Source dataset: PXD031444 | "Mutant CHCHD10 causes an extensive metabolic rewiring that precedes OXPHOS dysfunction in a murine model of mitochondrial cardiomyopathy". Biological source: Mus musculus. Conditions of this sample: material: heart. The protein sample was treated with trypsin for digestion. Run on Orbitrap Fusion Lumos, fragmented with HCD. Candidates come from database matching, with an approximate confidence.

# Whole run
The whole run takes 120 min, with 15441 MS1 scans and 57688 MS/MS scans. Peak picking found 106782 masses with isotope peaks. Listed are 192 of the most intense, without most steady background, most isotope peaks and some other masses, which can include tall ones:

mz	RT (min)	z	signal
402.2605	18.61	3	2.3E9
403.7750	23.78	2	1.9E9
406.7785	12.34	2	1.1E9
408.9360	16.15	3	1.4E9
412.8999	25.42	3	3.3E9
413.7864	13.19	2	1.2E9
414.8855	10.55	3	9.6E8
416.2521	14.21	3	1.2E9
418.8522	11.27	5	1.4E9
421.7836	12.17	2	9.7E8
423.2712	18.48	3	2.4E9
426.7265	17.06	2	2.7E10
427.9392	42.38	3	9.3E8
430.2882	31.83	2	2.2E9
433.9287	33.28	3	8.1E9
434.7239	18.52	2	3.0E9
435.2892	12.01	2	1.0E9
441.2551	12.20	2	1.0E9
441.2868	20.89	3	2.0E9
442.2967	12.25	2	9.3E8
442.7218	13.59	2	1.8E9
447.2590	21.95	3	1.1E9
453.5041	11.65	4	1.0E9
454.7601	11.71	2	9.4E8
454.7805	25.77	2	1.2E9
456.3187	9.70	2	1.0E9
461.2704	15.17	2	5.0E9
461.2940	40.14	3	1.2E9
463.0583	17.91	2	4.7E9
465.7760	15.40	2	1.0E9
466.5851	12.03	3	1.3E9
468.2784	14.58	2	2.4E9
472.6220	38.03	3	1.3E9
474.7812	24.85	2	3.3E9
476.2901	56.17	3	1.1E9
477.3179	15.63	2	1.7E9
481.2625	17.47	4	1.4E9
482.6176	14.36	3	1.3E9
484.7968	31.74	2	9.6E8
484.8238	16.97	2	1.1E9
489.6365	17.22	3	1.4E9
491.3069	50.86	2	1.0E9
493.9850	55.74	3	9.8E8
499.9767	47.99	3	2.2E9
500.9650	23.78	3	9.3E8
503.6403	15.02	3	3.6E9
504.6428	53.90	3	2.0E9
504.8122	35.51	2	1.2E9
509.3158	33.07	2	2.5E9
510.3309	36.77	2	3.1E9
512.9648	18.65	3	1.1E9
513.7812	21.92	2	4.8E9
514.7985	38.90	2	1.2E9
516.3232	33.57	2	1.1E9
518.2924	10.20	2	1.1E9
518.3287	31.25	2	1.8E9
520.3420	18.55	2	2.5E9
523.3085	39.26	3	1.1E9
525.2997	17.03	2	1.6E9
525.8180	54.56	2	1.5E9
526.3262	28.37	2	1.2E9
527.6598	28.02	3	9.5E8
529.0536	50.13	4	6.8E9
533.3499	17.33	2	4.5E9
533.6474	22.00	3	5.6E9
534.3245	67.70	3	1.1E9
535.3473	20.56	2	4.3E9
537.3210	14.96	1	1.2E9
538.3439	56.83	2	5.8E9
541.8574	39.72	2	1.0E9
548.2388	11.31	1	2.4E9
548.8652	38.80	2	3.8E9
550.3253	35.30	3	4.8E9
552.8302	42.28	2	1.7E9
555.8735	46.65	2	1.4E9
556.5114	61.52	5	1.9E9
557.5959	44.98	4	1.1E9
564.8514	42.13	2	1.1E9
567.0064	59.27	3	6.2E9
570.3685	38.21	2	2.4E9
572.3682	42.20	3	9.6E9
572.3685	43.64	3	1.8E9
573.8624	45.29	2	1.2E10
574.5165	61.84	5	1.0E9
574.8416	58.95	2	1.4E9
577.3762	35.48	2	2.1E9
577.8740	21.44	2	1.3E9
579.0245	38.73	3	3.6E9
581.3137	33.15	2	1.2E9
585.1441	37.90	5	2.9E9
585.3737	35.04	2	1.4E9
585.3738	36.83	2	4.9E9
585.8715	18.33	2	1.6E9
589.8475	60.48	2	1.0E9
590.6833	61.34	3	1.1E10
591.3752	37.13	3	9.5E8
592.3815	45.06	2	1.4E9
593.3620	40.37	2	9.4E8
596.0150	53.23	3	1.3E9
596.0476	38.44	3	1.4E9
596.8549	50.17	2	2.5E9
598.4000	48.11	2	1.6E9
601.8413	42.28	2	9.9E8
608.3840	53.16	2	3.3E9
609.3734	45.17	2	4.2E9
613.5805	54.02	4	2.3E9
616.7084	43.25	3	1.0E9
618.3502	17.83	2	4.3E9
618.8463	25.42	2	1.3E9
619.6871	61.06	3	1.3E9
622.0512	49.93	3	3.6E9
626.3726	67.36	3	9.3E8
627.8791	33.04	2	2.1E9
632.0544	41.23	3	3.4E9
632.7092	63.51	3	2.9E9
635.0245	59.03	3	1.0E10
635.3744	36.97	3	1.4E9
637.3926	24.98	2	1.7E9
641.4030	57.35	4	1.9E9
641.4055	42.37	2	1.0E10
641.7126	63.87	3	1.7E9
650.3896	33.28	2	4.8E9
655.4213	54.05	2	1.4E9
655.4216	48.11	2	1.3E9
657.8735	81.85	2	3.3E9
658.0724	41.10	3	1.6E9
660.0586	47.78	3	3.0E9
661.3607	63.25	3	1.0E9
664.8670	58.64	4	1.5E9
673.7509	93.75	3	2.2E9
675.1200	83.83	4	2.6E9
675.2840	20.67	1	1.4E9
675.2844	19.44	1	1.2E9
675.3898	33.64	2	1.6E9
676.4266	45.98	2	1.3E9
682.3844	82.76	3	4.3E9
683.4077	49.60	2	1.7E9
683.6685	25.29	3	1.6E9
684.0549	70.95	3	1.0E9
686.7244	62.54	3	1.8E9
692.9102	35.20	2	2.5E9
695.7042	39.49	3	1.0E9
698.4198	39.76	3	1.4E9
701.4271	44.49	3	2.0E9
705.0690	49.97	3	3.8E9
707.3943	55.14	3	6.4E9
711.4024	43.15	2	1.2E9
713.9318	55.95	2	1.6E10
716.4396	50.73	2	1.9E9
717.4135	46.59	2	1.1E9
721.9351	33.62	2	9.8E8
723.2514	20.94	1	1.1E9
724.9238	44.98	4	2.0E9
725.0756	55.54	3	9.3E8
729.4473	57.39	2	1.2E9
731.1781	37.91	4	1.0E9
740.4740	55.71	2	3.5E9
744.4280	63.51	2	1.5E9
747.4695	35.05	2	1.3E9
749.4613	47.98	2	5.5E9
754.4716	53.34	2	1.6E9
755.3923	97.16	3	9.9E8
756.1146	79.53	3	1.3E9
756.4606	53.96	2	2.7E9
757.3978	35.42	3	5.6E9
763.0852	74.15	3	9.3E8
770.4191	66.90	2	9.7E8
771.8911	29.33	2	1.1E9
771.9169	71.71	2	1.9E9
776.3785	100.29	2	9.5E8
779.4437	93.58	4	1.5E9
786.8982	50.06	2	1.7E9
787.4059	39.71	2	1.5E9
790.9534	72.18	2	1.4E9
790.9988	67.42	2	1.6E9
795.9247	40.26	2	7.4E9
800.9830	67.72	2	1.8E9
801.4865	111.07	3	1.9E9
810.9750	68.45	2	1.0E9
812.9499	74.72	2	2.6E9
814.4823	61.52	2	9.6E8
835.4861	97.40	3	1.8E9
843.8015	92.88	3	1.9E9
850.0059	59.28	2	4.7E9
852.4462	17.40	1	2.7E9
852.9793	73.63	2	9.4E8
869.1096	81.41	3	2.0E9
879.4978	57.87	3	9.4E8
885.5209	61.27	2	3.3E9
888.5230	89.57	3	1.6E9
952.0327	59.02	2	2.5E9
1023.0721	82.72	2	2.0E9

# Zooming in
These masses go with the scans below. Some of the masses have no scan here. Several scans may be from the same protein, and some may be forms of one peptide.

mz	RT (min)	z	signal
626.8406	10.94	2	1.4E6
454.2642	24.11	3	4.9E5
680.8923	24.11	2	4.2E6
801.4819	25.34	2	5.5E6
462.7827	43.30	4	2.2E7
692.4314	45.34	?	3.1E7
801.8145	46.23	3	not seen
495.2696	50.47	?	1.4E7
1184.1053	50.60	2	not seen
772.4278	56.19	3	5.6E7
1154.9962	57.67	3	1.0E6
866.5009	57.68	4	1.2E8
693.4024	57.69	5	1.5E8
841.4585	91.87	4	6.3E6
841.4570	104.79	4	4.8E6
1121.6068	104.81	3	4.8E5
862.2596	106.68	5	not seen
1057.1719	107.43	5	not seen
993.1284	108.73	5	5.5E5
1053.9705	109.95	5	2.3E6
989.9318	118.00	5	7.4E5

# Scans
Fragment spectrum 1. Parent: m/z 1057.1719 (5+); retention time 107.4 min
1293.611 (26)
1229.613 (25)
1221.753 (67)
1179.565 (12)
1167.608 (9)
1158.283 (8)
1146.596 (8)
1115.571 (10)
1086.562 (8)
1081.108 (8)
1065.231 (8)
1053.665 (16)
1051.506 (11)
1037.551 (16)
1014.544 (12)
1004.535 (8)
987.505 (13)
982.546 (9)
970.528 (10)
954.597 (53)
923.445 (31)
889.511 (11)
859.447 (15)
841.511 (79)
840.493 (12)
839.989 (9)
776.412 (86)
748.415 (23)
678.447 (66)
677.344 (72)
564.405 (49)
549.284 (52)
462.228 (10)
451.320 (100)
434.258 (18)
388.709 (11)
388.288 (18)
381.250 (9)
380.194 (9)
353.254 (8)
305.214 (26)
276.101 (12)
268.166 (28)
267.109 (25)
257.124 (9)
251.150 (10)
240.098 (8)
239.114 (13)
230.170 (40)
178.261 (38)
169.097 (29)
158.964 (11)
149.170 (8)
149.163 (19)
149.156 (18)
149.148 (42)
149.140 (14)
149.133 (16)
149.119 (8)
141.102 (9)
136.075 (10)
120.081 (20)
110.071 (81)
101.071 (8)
Identified fragments: 101.07 -> imm Q | 110.07 -> imm H | 120.08 -> imm F | 136.08 -> imm Y | 141.10 -> int. PA-CO | 169.10 -> int. PA | 239.11 -> int. HE-CO | 251.15 -> int. LH | 257.12 -> int. QQ | 267.11 -> int. HE | 268.17 -> int. PAV | 276.10 -> int. M[Oxidation]Q | 305.21 -> tag ion | 380.19 -> int. LHE | 381.25 -> int. PAVL | 434.26 -> b1 | 451.32 -> y1 | 549.28 -> b2 | 564.41 -> y2 | 677.34 -> b3 | 678.45 -> y3 | 748.42 -> a4 | 776.41 -> b4 | 841.51 -> y4 | 859.45 -> b5-CH4SO | 889.51 -> int. PPK[TMTpro]FD | 923.45 -> b5 | 954.60 -> y5 | 987.51 -> b6-CH4SO | 1051.51 -> b6 | 1053.67 -> y6 | 1115.57 -> b7-CH4SO | 1179.57 -> b7 | 1221.75 -> y8 | 1229.61 -> b8-CH4SO | 1293.61 -> b8
Hits:
- [TMTpro]-EDQVM[Oxidation]QQNPPK[TMTpro]FDK[TMTpro]IEDM[Oxidation]AMLTFLHEPAVLYNLK[TMTpro] (tentative, 45%)
- [TMTpro]-EDQVM[Oxidation]QQNPPK[TMTpro]FDK[TMTpro]IEDMAM[Oxidation]LTFLHEPAVLYNLK[TMTpro] (tentative, 45%)
Same sequence; the site is what is uncertain.

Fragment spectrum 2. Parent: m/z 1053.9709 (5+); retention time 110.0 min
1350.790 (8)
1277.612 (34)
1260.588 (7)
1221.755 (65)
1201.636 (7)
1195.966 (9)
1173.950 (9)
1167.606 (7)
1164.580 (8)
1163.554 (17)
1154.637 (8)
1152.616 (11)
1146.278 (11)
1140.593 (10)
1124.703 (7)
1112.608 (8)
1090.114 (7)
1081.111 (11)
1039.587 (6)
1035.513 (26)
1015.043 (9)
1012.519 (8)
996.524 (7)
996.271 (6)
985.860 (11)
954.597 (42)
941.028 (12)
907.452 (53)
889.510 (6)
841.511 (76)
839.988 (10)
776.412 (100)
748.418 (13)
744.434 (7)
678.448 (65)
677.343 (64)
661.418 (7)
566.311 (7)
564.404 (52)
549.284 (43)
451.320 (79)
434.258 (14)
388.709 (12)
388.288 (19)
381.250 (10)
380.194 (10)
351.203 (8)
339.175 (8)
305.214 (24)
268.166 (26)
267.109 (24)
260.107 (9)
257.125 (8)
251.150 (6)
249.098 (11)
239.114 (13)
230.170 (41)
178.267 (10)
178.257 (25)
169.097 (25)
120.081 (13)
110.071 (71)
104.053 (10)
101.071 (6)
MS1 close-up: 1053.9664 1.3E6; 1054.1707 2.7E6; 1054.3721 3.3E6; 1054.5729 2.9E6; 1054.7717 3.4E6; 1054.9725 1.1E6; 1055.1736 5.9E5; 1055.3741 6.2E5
Identified fragments: 101.07 -> imm Q | 104.05 -> imm M | 110.07 -> imm H | 120.08 -> imm F | 169.10 -> int. PA | 239.11 -> int. HE-CO | 249.10 -> int. HE-H2O | 251.15 -> int. LH | 257.13 -> int. QQ | 260.11 -> int. MQ | 267.11 -> int. HE | 268.17 -> int. PAV | 305.21 -> tag ion | 380.19 -> int. LHE | 381.25 -> int. PAVL | 434.26 -> b1 | 451.32 -> y1 | 549.28 -> b2 | 564.40 -> y2 | 661.42 -> y3-NH3 | 677.34 -> b3 | 678.45 -> y3 | 744.43 -> y10++ | 748.42 -> a4 | 776.41 -> b4 | 841.51 -> y4 | 889.51 -> int. PPK[TMTpro]FD | 907.45 -> b5 | 954.60 -> y5 | 985.86 -> b17+++ | 1035.51 -> b6 | 1124.70 -> y7 | 1221.76 -> y8 | 1260.59 -> b8-NH3 | 1277.61 -> b8 | 1350.79 -> y9
Hits:
- [TMTpro]-EDQVMQQNPPK[TMTpro]FDK[TMTpro]IEDM[Oxidation]AMLTFLHEPAVLYNLK[TMTpro] (tentative, 50%)
- [TMTpro]-EDQVMQQNPPK[TMTpro]FDK[TMTpro]IEDMAM[Oxidation]LTFLHEPAVLYNLK[TMTpro] (tentative, 50%)
Same sequence; the site is what is uncertain.

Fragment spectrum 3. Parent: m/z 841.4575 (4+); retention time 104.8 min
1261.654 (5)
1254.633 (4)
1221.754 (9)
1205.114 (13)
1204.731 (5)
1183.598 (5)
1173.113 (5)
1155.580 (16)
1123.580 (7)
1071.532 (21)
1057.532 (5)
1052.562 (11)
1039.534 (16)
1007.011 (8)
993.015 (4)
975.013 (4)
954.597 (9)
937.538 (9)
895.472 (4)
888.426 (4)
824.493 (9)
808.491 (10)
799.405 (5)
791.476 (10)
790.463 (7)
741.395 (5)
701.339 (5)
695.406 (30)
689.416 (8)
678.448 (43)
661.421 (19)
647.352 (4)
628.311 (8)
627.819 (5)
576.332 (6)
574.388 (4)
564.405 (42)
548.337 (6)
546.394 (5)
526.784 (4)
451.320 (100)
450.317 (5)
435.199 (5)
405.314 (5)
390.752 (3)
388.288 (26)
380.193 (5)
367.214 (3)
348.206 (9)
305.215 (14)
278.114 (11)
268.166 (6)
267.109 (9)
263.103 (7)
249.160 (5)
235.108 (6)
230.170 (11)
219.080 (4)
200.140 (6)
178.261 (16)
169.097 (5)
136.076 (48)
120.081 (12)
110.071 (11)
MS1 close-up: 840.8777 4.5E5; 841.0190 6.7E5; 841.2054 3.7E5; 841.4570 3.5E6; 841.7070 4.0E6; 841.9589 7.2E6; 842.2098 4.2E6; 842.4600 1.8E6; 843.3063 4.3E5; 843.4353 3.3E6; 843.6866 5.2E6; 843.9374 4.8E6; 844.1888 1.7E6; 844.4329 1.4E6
Identified fragments: 110.07 -> imm H | 120.08 -> imm F | 136.08 -> imm Y | 169.10 -> int. PA | 219.08 -> int. AM[Oxidation] | 235.11 -> a2 | 263.10 -> b2 | 267.11 -> int. HE | 268.17 -> int. PAV | 278.11 -> int. YN | 305.22 -> tag ion | 348.21 -> b3++ | 380.19 -> int. LHE | 435.20 -> int. HEPA | 451.32 -> y1 | 526.78 -> b6++ | 546.39 -> y2-H2O | 548.34 -> int. DK[TMTpro] | 564.41 -> y2 | 627.82 -> b8++ | 661.42 -> y3-NH3 | 678.45 -> y3 | 695.41 -> b3 | 701.34 -> b9++ | 790.46 -> int. DK[TMTpro]IE | 799.41 -> b11-H2O++ | 808.49 -> b4 | 824.49 -> y4-NH3 | 937.54 -> b5 | 954.60 -> y5 | 1007.01 -> b14++ | 1052.56 -> b6 | 1071.53 -> b15++ | 1155.58 -> b17++ | 1183.60 -> b7 | 1204.73 -> y8-NH3 | 1205.11 -> b18++ | 1221.75 -> y8 | 1254.63 -> b8 | 1261.65 -> b19++
Hits:
- FDK[TMTpro]IEDMAM[Oxidation]LTFLHEPAVLYNLK[TMTpro] (fairly confident, 95%)

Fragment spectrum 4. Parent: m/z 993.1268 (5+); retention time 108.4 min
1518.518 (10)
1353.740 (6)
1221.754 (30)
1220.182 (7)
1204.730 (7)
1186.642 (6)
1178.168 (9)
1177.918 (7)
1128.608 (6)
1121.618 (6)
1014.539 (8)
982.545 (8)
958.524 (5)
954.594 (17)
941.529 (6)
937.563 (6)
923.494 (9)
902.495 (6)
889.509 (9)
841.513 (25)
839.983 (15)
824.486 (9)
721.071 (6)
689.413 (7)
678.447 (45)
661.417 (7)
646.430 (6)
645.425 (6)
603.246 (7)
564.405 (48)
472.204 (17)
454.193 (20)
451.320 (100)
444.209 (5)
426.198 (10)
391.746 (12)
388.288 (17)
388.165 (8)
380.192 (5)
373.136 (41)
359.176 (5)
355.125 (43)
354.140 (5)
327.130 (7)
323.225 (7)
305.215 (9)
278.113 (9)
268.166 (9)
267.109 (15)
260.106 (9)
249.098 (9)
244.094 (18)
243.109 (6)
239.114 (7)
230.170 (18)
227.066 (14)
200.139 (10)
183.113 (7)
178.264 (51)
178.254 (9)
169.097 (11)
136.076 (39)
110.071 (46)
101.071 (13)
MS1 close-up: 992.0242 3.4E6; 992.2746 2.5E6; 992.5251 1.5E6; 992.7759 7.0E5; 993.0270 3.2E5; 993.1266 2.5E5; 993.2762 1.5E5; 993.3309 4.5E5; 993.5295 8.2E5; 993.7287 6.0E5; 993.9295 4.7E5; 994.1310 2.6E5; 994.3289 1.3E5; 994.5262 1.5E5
Identified fragments: 101.07 -> imm Q | 110.07 -> imm H | 136.08 -> imm Y | 169.10 -> int. PA | 227.07 -> b2-H2O | 239.11 -> int. HE-CO | 243.11 -> int. QN | 244.09 -> int. DQ | 249.10 -> int. HE-H2O | 260.11 -> int. MQ | 267.11 -> int. HE | 268.17 -> int. PAV | 278.11 -> int. YN | 305.22 -> tag ion | 355.13 -> b3-H2O | 359.18 -> int. QVM | 373.14 -> b3 | 380.19 -> int. LHE | 388.17 -> int. MQQ | 444.21 -> a4 | 451.32 -> y1 | 454.19 -> b4-H2O | 472.20 -> b4 | 564.41 -> y2 | 603.25 -> b5 | 661.42 -> y3-NH3 | 678.45 -> y3 | 824.49 -> y4-NH3 | 841.51 -> y4 | 889.51 -> int. PPK[TMTpro]FD | 937.56 -> y5-NH3 | 954.59 -> y5 | 1204.73 -> y8-NH3 | 1221.75 -> y8
Hits:
- EDQVMQQNPPK[TMTpro]FDK[TMTpro]IEDMAM[Oxidation]LTFLHEPAVLYNLK[TMTpro] (tentative, 45%)
- EDQVMQQNPPK[TMTpro]FDK[TMTpro]IEDM[Oxidation]AMLTFLHEPAVLYNLK[TMTpro] (doubtful, 35%)
- EDQVMQQNPPK[TMTpro]FDK[TMTpro]IEDMAMLTFLH[Oxidation]EPAVLYNLK[TMTpro] (doubtful, 5%)
- something else (doubtful, 15%)
Same sequence; the site is what is uncertain.

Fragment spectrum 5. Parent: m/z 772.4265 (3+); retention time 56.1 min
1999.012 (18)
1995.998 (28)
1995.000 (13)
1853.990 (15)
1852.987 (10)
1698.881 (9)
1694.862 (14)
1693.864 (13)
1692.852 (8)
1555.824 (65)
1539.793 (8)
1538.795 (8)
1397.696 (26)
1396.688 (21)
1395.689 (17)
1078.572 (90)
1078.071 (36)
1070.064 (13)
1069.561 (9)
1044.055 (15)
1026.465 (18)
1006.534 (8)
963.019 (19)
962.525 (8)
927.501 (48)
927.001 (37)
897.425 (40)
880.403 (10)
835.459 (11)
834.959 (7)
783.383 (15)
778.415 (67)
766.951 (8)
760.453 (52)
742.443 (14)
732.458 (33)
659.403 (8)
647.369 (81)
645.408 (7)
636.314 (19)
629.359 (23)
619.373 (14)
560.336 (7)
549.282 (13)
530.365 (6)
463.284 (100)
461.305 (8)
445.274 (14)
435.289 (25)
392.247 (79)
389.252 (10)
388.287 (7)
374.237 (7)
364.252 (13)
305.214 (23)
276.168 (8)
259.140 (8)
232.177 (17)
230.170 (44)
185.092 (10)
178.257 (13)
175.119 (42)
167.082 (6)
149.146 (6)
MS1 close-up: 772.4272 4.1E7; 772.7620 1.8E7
Identified fragments: 167.08 -> int. PS-H2O | 175.12 -> y1 | 185.09 -> int. PS | 259.14 -> y2-NH3 | 276.17 -> y2 | 305.21 -> tag ion | 364.25 -> a1 | 389.25 -> y3 | 392.25 -> b1 | 435.29 -> a2 | 445.27 -> b2-H2O | 463.28 -> b2 | 530.37 -> int. PK[TMTpro] | 549.28 -> y4 | 560.34 -> b3 | 619.37 -> a4 | 629.36 -> b4-H2O | 636.31 -> y5 | 645.41 -> b7++ | 647.37 -> b4 | 659.40 -> int. PK[TMTpro]E | 732.46 -> a5 | 742.44 -> b5-H2O | 760.45 -> b5 | 766.95 -> b9++ | 778.42 -> y10++ | 783.38 -> y6 | 834.96 -> y11++ | 835.46 -> y11++ M+1 | 880.40 -> y7-NH3 | 897.43 -> y7 | 927.00 -> y13++ | 927.50 -> y13++ M+1 | 962.53 -> y14++ | 963.02 -> y14++ M+1 | 1026.47 -> y8 | 1538.80 -> y10-NH3 | 1539.79 -> y10-NH3 M+1 | 1555.82 -> y10 | 1852.99 -> y13 | 1853.99 -> y13 M+1
Hits:
- [TMTpro]-SAPSIPK[TMTpro]ENFSC[Carbamidomethyl]LTR (confident, 99%)

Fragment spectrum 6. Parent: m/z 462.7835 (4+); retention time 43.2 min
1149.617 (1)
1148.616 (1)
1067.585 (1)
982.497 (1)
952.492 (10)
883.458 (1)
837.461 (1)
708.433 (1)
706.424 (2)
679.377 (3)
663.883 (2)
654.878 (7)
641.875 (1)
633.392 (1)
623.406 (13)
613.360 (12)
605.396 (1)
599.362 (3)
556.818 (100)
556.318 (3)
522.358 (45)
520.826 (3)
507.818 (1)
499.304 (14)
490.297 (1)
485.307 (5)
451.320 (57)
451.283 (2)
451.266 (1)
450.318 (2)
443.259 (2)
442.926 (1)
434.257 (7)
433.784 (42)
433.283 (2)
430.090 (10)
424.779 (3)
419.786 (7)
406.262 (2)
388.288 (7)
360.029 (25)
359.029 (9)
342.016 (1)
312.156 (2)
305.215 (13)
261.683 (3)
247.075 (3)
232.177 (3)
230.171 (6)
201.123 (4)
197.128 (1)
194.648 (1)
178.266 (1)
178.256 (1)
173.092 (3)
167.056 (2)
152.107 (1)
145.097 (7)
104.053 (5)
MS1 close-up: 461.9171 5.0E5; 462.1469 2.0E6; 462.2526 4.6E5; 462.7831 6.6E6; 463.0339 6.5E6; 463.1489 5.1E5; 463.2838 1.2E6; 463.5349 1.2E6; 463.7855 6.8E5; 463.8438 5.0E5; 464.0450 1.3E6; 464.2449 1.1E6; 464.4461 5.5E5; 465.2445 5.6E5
Identified fragments: 104.05 -> imm M | 145.10 -> int. TA-CO | 173.09 -> int. TA | 247.08 -> int. MD | 261.68 -> y2++ | 305.22 -> tag ion | 406.26 -> a1 | 424.78 -> b2-H2O++ | 433.78 -> b2++ | 434.26 -> b1 | 451.32 -> y1 | 490.30 -> b3-H2O++ | 499.30 -> b3++ | 522.36 -> y2 | 556.82 -> b4++ | 605.40 -> y3-H2O | 613.36 -> b5++ | 623.41 -> y3 | 654.88 -> b6-H2O++ | 663.88 -> b6++ | 679.38 -> int. K[TMTpro]MD
Hits:
- [TMTpro]-EK[TMTpro]MDLTAK[TMTpro] (confident, 99%)

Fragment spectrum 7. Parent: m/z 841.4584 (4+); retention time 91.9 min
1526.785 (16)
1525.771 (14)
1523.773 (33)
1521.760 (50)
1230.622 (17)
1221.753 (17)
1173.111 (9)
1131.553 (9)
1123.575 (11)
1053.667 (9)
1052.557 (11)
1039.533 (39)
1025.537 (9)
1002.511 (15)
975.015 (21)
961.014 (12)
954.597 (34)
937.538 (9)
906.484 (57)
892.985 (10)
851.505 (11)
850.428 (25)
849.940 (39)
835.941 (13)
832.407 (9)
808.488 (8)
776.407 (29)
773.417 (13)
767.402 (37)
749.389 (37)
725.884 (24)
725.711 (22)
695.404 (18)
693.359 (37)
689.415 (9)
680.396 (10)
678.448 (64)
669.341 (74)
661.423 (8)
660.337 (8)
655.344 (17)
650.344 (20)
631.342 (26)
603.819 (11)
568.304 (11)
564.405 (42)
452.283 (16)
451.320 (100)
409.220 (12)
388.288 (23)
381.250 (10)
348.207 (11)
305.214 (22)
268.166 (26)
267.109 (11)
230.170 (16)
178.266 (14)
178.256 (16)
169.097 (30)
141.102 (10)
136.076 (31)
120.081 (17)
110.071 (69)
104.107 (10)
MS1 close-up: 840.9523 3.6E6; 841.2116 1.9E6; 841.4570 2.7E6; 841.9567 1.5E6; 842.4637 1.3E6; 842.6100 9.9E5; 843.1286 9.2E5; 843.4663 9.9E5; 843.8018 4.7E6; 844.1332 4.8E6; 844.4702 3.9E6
Identified fragments: 110.07 -> imm H | 120.08 -> imm F | 136.08 -> imm Y | 268.17 -> int. PAV | 305.21 -> tag ion | 348.21 -> b3++ | 381.25 -> int. PAVL | 451.32 -> y1 | 564.41 -> y2 | 661.42 -> y3-NH3 | 678.45 -> y3 | 695.40 -> b3 | 808.49 -> b4 | 937.54 -> b5 | 954.60 -> y5 | 1052.56 -> b6 | 1053.67 -> y6 | 1221.75 -> y8
Hits:
- FDK[TMTpro]IEDM[Oxidation]AMLTFLHEPAVLYNLK[TMTpro] (tentative, 40%)
- FDK[TMTpro]IEDMAM[Oxidation]LTFLHEPAVLYNLK[TMTpro] (tentative, 40%)
- FDK[TMTpro]IEDMAMLTFLH[Oxidation]EPAVLYNLK[TMTpro] (doubtful, 5%)
Same sequence; the site is what is uncertain.

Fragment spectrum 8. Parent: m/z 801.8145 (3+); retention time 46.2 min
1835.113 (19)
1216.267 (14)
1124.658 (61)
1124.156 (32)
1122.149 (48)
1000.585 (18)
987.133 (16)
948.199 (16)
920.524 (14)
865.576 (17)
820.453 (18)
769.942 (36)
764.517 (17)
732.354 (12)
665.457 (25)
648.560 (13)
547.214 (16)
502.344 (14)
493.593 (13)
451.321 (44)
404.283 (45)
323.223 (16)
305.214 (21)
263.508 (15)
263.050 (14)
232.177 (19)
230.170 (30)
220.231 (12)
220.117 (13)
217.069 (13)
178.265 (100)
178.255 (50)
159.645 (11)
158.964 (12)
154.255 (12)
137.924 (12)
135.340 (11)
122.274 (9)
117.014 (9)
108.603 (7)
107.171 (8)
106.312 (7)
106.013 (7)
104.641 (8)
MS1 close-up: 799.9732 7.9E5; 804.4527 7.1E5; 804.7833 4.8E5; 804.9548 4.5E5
Identified fragments: 305.21 -> tag ion | 404.28 -> b1 | 451.32 -> y1 | 665.46 -> y3 | 764.52 -> y4 | 769.94 -> b9++ | 820.45 -> b10++ | 865.58 -> y5 | 920.52 -> b12++ | 1000.59 -> y13++
Hits:
- [TMTpro]-VTAETENGK[TMTpro]TVTIK[TMTpro] (fairly confident, 90%)

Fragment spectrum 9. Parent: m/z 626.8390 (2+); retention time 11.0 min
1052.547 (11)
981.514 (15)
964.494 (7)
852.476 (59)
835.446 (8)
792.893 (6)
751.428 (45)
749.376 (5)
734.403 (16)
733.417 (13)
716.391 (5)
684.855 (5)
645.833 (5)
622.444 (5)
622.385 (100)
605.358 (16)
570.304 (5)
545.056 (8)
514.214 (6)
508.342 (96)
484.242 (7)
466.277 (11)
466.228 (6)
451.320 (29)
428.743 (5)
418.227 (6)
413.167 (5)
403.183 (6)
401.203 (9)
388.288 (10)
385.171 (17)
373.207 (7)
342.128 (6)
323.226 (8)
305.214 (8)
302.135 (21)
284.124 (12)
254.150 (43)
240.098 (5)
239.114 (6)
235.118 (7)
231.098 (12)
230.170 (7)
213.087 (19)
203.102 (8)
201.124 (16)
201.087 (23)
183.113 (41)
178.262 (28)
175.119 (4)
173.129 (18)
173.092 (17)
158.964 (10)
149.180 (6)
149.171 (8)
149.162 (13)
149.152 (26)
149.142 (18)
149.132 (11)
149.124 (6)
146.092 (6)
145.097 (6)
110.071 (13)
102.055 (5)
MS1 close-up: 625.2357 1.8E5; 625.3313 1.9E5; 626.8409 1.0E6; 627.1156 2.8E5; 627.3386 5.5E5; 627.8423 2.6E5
Identified fragments: 102.06 -> imm E | 145.10 -> int. TA-CO | 173.09 -> int. TA | 173.13 -> a2 | 183.11 -> b2-H2O | 201.09 -> int. AE | 201.12 -> b2 | 203.10 -> int. ET-CO | 213.09 -> int. ET-H2O | 231.10 -> int. ET | 254.15 -> b3-H2O | 284.12 -> int. TAE-H2O | 302.14 -> int. TAE | 305.21 -> tag ion | 373.21 -> a4 | 401.20 -> b4 | 403.18 -> int. TAET | 418.23 -> y5-NH3++ | 451.32 -> y1 | 484.24 -> b5-H2O | 508.34 -> y2 | 605.36 -> y3-NH3 | 622.39 -> y3 | 733.42 -> y4-H2O | 734.40 -> y4-NH3 | 751.43 -> y4 | 835.45 -> y5-NH3 | 852.48 -> y5 | 964.49 -> y6-NH3 | 981.51 -> y6 | 1052.55 -> y7
Hits:
- VTAETENGK[TMTpro] (confident, 99%)

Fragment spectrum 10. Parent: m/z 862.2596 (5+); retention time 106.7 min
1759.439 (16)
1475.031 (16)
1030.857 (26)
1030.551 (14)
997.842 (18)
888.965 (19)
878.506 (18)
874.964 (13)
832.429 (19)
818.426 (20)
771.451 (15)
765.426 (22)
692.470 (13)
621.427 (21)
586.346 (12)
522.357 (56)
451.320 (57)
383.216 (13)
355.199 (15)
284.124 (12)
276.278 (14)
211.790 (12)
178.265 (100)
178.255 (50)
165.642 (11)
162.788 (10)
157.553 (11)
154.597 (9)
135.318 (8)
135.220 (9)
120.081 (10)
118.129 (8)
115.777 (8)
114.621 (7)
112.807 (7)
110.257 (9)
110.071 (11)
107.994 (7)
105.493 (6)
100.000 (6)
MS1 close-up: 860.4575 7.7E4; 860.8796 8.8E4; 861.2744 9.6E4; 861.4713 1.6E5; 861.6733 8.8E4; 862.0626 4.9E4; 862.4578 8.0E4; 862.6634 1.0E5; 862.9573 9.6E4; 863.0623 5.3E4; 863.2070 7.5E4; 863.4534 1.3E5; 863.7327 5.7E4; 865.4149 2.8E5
Identified fragments: no assignments
Hits: no confident match

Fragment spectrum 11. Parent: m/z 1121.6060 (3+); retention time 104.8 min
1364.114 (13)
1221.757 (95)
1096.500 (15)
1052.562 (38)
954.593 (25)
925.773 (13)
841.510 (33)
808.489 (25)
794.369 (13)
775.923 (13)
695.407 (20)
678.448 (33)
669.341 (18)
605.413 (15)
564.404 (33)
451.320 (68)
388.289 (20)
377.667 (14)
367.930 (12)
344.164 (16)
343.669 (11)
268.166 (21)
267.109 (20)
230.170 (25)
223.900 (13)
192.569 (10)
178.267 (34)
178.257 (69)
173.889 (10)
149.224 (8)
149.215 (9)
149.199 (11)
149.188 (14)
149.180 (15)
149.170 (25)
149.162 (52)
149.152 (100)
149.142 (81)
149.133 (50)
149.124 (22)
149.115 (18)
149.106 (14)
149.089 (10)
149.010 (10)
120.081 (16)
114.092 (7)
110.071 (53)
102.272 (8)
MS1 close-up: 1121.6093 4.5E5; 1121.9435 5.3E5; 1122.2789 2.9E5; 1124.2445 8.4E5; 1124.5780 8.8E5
Identified fragments: 110.07 -> imm H | 120.08 -> imm F | 268.17 -> int. PAV | 451.32 -> y1 | 564.40 -> y2 | 678.45 -> y3 | 695.41 -> b3 | 808.49 -> b4 | 841.51 -> y4 | 954.59 -> y5 | 1052.56 -> b6 | 1221.76 -> y8
Hits:
- FDK[TMTpro]IEDMAM[Oxidation]LTFLHEPAVLYNLK[TMTpro] (tentative, 45%)
- FDK[TMTpro]IEDM[Oxidation]AMLTFLHEPAVLYNLK[TMTpro] (doubtful, 35%)
- FDK[TMTpro]IEDMAMLTFLH[Oxidation]EPAVLYNLK[TMTpro] (doubtful, 5%)
Same sequence; the site is what is uncertain.

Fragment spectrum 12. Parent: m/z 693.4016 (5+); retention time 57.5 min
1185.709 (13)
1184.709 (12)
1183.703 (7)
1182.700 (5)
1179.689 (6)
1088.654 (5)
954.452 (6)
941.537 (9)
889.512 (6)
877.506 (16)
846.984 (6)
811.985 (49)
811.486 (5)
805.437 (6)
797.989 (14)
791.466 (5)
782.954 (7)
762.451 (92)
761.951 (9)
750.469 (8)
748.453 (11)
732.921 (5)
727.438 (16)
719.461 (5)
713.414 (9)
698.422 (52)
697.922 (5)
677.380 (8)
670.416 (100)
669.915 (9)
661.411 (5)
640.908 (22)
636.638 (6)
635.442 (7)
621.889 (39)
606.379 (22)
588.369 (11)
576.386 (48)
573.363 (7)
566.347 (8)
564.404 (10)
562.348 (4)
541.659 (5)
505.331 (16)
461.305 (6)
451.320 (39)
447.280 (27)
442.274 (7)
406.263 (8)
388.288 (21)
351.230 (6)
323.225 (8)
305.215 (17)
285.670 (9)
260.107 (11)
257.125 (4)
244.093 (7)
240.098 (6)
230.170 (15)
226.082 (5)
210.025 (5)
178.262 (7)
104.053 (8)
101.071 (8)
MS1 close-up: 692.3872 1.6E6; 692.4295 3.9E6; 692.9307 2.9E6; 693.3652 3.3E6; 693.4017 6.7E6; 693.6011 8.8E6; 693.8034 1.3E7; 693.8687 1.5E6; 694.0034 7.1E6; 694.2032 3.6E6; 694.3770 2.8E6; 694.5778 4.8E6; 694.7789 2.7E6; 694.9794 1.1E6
Identified fragments: 101.07 -> imm Q | 104.05 -> imm M | 244.09 -> int. DQ | 257.13 -> int. QQ | 260.11 -> int. MQ | 305.22 -> tag ion | 406.26 -> b1 | 447.28 -> y6+++ | 451.32 -> y1 | 505.33 -> b2 | 566.35 -> y2 | 573.36 -> y4++ | 576.39 -> b5++ | 588.37 -> b3-H2O | 606.38 -> b3 | 621.89 -> y5++ | 640.91 -> b6++ | 661.41 -> y6-H2O++ | 670.42 -> y6++ | 677.38 -> int. K[TMTpro]ED | 698.42 -> b7++ | 713.41 -> y3 | 719.46 -> b4 | 727.44 -> y7++ | 762.45 -> b8++ | 782.95 -> y8-NH3++ | 791.47 -> y8++ | 805.44 -> int. K[TMTpro]EDQ | 811.99 -> b9++ | 846.98 -> y9-NH3++ | 877.51 -> b10++ | 889.51 -> int. PPK[TMTpro]FD | 941.54 -> b11++
Hits:
- [TMTpro]-TVTIK[TMTpro]EDQVMQQNPPK[TMTpro]FDK[TMTpro] (confident, 99%)

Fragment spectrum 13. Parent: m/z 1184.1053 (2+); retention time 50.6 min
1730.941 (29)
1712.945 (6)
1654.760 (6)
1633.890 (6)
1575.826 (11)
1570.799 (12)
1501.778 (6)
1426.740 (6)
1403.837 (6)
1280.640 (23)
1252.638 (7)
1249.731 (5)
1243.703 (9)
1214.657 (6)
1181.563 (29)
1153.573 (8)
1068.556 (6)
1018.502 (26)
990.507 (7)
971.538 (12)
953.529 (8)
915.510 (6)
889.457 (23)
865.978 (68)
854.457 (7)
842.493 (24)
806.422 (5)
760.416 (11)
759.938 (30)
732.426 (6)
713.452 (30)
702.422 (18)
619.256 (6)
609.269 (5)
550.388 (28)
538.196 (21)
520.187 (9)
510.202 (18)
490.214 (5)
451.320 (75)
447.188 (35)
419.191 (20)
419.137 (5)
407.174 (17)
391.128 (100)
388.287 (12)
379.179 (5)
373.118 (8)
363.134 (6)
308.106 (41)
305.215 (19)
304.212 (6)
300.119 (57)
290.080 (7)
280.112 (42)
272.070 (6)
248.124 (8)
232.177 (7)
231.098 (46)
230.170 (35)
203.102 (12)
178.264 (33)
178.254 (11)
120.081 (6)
Identified fragments: 120.08 -> imm F | 203.10 -> a2 | 231.10 -> b2 | 272.07 -> int. EC[Carbamidomethyl]-H2O | 280.11 -> int. C[Carbamidomethyl]F-CO | 290.08 -> int. EC[Carbamidomethyl] | 305.22 -> tag ion | 308.11 -> int. C[Carbamidomethyl]F | 363.13 -> a3 | 373.12 -> b3-H2O | 391.13 -> b3 | 407.17 -> int. C[Carbamidomethyl]FV | 451.32 -> y1 | 510.20 -> a4 | 520.19 -> b4-H2O | 538.20 -> b4 | 550.39 -> y2 | 619.26 -> b5-H2O | 713.45 -> y3 | 759.94 -> y7++ | 760.42 -> int. PDDK[TMTpro] | 806.42 -> int. DK[TMTpro]EE | 842.49 -> y4 | 854.46 -> int. K[TMTpro]EEY | 865.98 -> y9++ | 889.46 -> int. PDDK[TMTpro]E | 915.51 -> y10++ | 953.53 -> y5-H2O | 971.54 -> y5 | 1018.50 -> int. PDDK[TMTpro]EE | 1403.84 -> y6 | 1633.89 -> y8 | 1654.76 -> b11 | 1712.95 -> y9-H2O | 1730.94 -> y9
Hits:
- TEC[Carbamidomethyl]FVPDDK[TMTpro]EEYVK[TMTpro] (confident, 99%)

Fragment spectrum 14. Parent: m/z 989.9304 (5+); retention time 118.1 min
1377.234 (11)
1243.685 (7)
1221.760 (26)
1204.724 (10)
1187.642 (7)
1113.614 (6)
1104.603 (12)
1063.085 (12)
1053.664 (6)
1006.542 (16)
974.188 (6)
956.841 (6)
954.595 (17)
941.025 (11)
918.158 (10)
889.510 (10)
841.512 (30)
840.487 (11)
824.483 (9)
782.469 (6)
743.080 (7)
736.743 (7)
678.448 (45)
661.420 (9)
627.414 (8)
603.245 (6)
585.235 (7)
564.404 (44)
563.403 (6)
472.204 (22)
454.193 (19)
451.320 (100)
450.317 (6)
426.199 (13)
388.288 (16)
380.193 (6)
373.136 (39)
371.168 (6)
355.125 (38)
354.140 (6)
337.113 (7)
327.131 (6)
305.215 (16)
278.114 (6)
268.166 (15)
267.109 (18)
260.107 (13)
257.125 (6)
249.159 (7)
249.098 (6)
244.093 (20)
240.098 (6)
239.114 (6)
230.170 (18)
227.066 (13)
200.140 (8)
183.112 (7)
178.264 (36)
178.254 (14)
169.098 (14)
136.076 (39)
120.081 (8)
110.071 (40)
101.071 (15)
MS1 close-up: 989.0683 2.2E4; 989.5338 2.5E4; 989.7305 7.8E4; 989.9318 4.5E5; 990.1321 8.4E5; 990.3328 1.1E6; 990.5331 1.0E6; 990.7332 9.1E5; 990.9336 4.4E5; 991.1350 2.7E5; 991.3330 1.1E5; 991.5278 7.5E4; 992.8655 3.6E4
Relative to scan 3, the neutral mass is about 1582.81 Da heavier. Shared peaks include that scan's y1, y2, y3, y5 and y8.
Identified fragments: 101.07 -> imm Q | 110.07 -> imm H | 120.08 -> imm F | 136.08 -> imm Y | 169.10 -> int. PA | 227.07 -> b2-H2O | 239.11 -> int. HE-CO | 244.09 -> int. DQ | 249.10 -> int. HE-H2O | 257.13 -> int. QQ | 260.11 -> int. MQ | 267.11 -> int. HE | 268.17 -> int. PAV | 278.11 -> int. YN | 305.22 -> tag ion | 355.13 -> b3-H2O | 371.17 -> int. QQN | 373.14 -> b3 | 380.19 -> int. LHE | 451.32 -> y1 | 454.19 -> b4-H2O | 472.20 -> b4 | 564.40 -> y2 | 585.24 -> b5-H2O | 603.25 -> b5 | 627.41 -> int. PPK[TMTpro] | 661.42 -> y3-NH3 | 678.45 -> y3 | 824.48 -> y4-NH3 | 841.51 -> y4 | 889.51 -> int. PPK[TMTpro]FD | 954.60 -> y5 | 1053.66 -> y6 | 1204.72 -> y8-NH3 | 1221.76 -> y8
Hits:
- EDQVMQQNPPK[TMTpro]FDK[TMTpro]IEDMAMLTFLHEPAVLYNLK[TMTpro] (fairly confident, 90%)

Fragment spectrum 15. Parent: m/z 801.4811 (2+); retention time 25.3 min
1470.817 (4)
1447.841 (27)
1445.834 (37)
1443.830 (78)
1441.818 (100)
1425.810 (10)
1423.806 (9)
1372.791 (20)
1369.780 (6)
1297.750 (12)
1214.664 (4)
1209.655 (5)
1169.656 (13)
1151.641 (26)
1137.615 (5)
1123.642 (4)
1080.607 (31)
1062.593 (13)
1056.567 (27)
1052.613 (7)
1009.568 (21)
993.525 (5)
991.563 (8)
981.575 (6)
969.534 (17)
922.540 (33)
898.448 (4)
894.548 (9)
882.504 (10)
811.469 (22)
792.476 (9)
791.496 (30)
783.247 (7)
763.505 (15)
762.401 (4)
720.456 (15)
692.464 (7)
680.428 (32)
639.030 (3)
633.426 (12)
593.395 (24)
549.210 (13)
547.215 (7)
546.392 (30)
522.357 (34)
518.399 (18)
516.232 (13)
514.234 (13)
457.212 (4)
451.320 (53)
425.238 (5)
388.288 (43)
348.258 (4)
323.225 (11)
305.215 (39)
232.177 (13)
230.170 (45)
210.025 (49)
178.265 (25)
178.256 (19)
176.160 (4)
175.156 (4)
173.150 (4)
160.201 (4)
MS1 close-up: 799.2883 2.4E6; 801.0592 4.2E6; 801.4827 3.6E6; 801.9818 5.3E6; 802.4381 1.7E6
Identified fragments: 305.22 -> tag ion | 451.32 -> y1 | 518.40 -> a2 | 522.36 -> y2 | 546.39 -> b2 | 593.40 -> y3 | 633.43 -> b3 | 680.43 -> y4 | 692.46 -> a4 | 720.46 -> b4 | 763.51 -> a5 | 791.50 -> b5 | 792.48 -> precursor-H2O++ | 811.47 -> y5 | 882.50 -> y6 | 922.54 -> b6 | 969.53 -> y7 | 981.58 -> a7 | 991.56 -> b7-H2O | 1009.57 -> b7 | 1052.61 -> a8 | 1056.57 -> y8 | 1062.59 -> b8-H2O | 1080.61 -> b8 | 1123.64 -> a9 | 1151.64 -> b9 | 1169.66 -> y9
Hits:
- K[TMTpro]LSSAMSAAK[TMTpro] (leaning, 75%)
- [TMTpro]-KLSSAMSAAK[TMTpro] (doubtful, 25%)
Same sequence; the site is what is uncertain.

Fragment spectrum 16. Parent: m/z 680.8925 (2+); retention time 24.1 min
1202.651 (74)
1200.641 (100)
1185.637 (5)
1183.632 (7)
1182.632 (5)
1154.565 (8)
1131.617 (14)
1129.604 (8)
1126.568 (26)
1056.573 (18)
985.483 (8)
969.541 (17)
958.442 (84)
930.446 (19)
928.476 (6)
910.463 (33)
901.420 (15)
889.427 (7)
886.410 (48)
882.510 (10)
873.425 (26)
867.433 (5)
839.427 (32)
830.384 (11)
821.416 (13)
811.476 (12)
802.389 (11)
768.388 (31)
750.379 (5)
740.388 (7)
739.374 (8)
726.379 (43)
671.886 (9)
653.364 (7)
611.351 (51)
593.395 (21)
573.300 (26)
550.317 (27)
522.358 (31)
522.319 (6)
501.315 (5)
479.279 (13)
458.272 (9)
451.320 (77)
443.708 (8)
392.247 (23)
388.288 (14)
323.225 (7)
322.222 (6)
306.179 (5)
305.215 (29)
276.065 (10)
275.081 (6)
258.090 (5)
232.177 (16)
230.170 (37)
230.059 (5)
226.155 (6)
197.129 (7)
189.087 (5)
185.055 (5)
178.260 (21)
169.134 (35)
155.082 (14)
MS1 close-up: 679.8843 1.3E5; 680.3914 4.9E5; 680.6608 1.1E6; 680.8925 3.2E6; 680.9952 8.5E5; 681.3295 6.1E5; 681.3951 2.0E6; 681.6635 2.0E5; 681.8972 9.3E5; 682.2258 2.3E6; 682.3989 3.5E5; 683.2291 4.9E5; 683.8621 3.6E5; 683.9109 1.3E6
Identified fragments: 305.22 -> tag ion | 392.25 -> b1 | 451.32 -> y1 | 479.28 -> b2 | 522.32 -> a3 | 522.36 -> y2 | 550.32 -> b3 | 593.40 -> y3 | 671.89 -> precursor-H2O++ | 750.38 -> b5-H2O | 768.39 -> b5 | 821.42 -> b6-H2O | 839.43 -> b6 | 882.51 -> y6 | 910.46 -> b7 | 969.54 -> y7
Hits:
- [TMTpro]-SSAMSAAK[TMTpro] (confident, 99%)

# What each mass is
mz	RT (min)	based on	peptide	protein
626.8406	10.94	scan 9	VTAETENGK[TMTpro]	Myh6 (or a close relative)
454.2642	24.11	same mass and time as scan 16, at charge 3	[TMTpro]-SSAMSAAK[TMTpro]	Mdh1
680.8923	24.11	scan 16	[TMTpro]-SSAMSAAK[TMTpro]	Mdh1
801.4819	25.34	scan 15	K[TMTpro]LSSAMSAAK[TMTpro] (site uncertain)	Mdh1
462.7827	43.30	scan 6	[TMTpro]-EK[TMTpro]MDLTAK[TMTpro]	Mdh1
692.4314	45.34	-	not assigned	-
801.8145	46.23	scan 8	[TMTpro]-VTAETENGK[TMTpro]TVTIK[TMTpro]	Myh6
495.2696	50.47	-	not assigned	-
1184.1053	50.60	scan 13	TEC[Carbamidomethyl]FVPDDK[TMTpro]EEYVK[TMTpro]	Myh6
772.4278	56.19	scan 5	[TMTpro]-SAPSIPK[TMTpro]ENFSC[Carbamidomethyl]LTR	Mdh1
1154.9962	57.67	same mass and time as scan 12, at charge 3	[TMTpro]-TVTIK[TMTpro]EDQVMQQNPPK[TMTpro]FDK[TMTpro]	Myh6
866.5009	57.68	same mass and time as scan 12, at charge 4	[TMTpro]-TVTIK[TMTpro]EDQVMQQNPPK[TMTpro]FDK[TMTpro]	Myh6
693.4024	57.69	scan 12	[TMTpro]-TVTIK[TMTpro]EDQVMQQNPPK[TMTpro]FDK[TMTpro]	Myh6
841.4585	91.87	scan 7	FDK[TMTpro]IEDM[Oxidation]AMLTFLHEPAVLYNLK[TMTpro] (site uncertain)	Myh6 (or a close relative)
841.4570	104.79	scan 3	FDK[TMTpro]IEDMAM[Oxidation]LTFLHEPAVLYNLK[TMTpro]	Myh6 (or a close relative)
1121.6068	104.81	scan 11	FDK[TMTpro]IEDMAM[Oxidation]LTFLHEPAVLYNLK[TMTpro] (site uncertain)	Myh6 (or a close relative)
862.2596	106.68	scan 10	not assigned	-
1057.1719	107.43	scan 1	[TMTpro]-EDQVM[Oxidation]QQNPPK[TMTpro]FDK[TMTpro]IEDM[Oxidation]AMLTFLHEPAVLYNLK[TMTpro] (site uncertain)	Myh6 (or a close relative)
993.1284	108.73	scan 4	EDQVMQQNPPK[TMTpro]FDK[TMTpro]IEDMAM[Oxidation]LTFLHEPAVLYNLK[TMTpro] (only a guess)	Myh6 (or a close relative), if the peptide is right
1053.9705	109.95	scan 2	[TMTpro]-EDQVMQQNPPK[TMTpro]FDK[TMTpro]IEDM[Oxidation]AMLTFLHEPAVLYNLK[TMTpro] (site uncertain)	Myh6 (or a close relative)
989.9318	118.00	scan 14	EDQVMQQNPPK[TMTpro]FDK[TMTpro]IEDMAMLTFLHEPAVLYNLK[TMTpro]	Myh6 (or a close relative)

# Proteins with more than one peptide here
- Scans 1, 2, 3, 7, 8, 9, 11, 12, 13 and 14: 6 peptides of Myosin-6 (Myh6, Q02566). These scans cover residues 35-48 and 59-106 of its 1938 residues. 3 of the peptides could also come from a close relative. Scan 4 may belong here too.
- Scans 5, 6, 15 and 16: 4 peptides of Malate dehydrogenase, cytoplasmic (Mdh1, P14152). These scans cover residues 143-157, 239-248 and 311-318 of its 334 residues.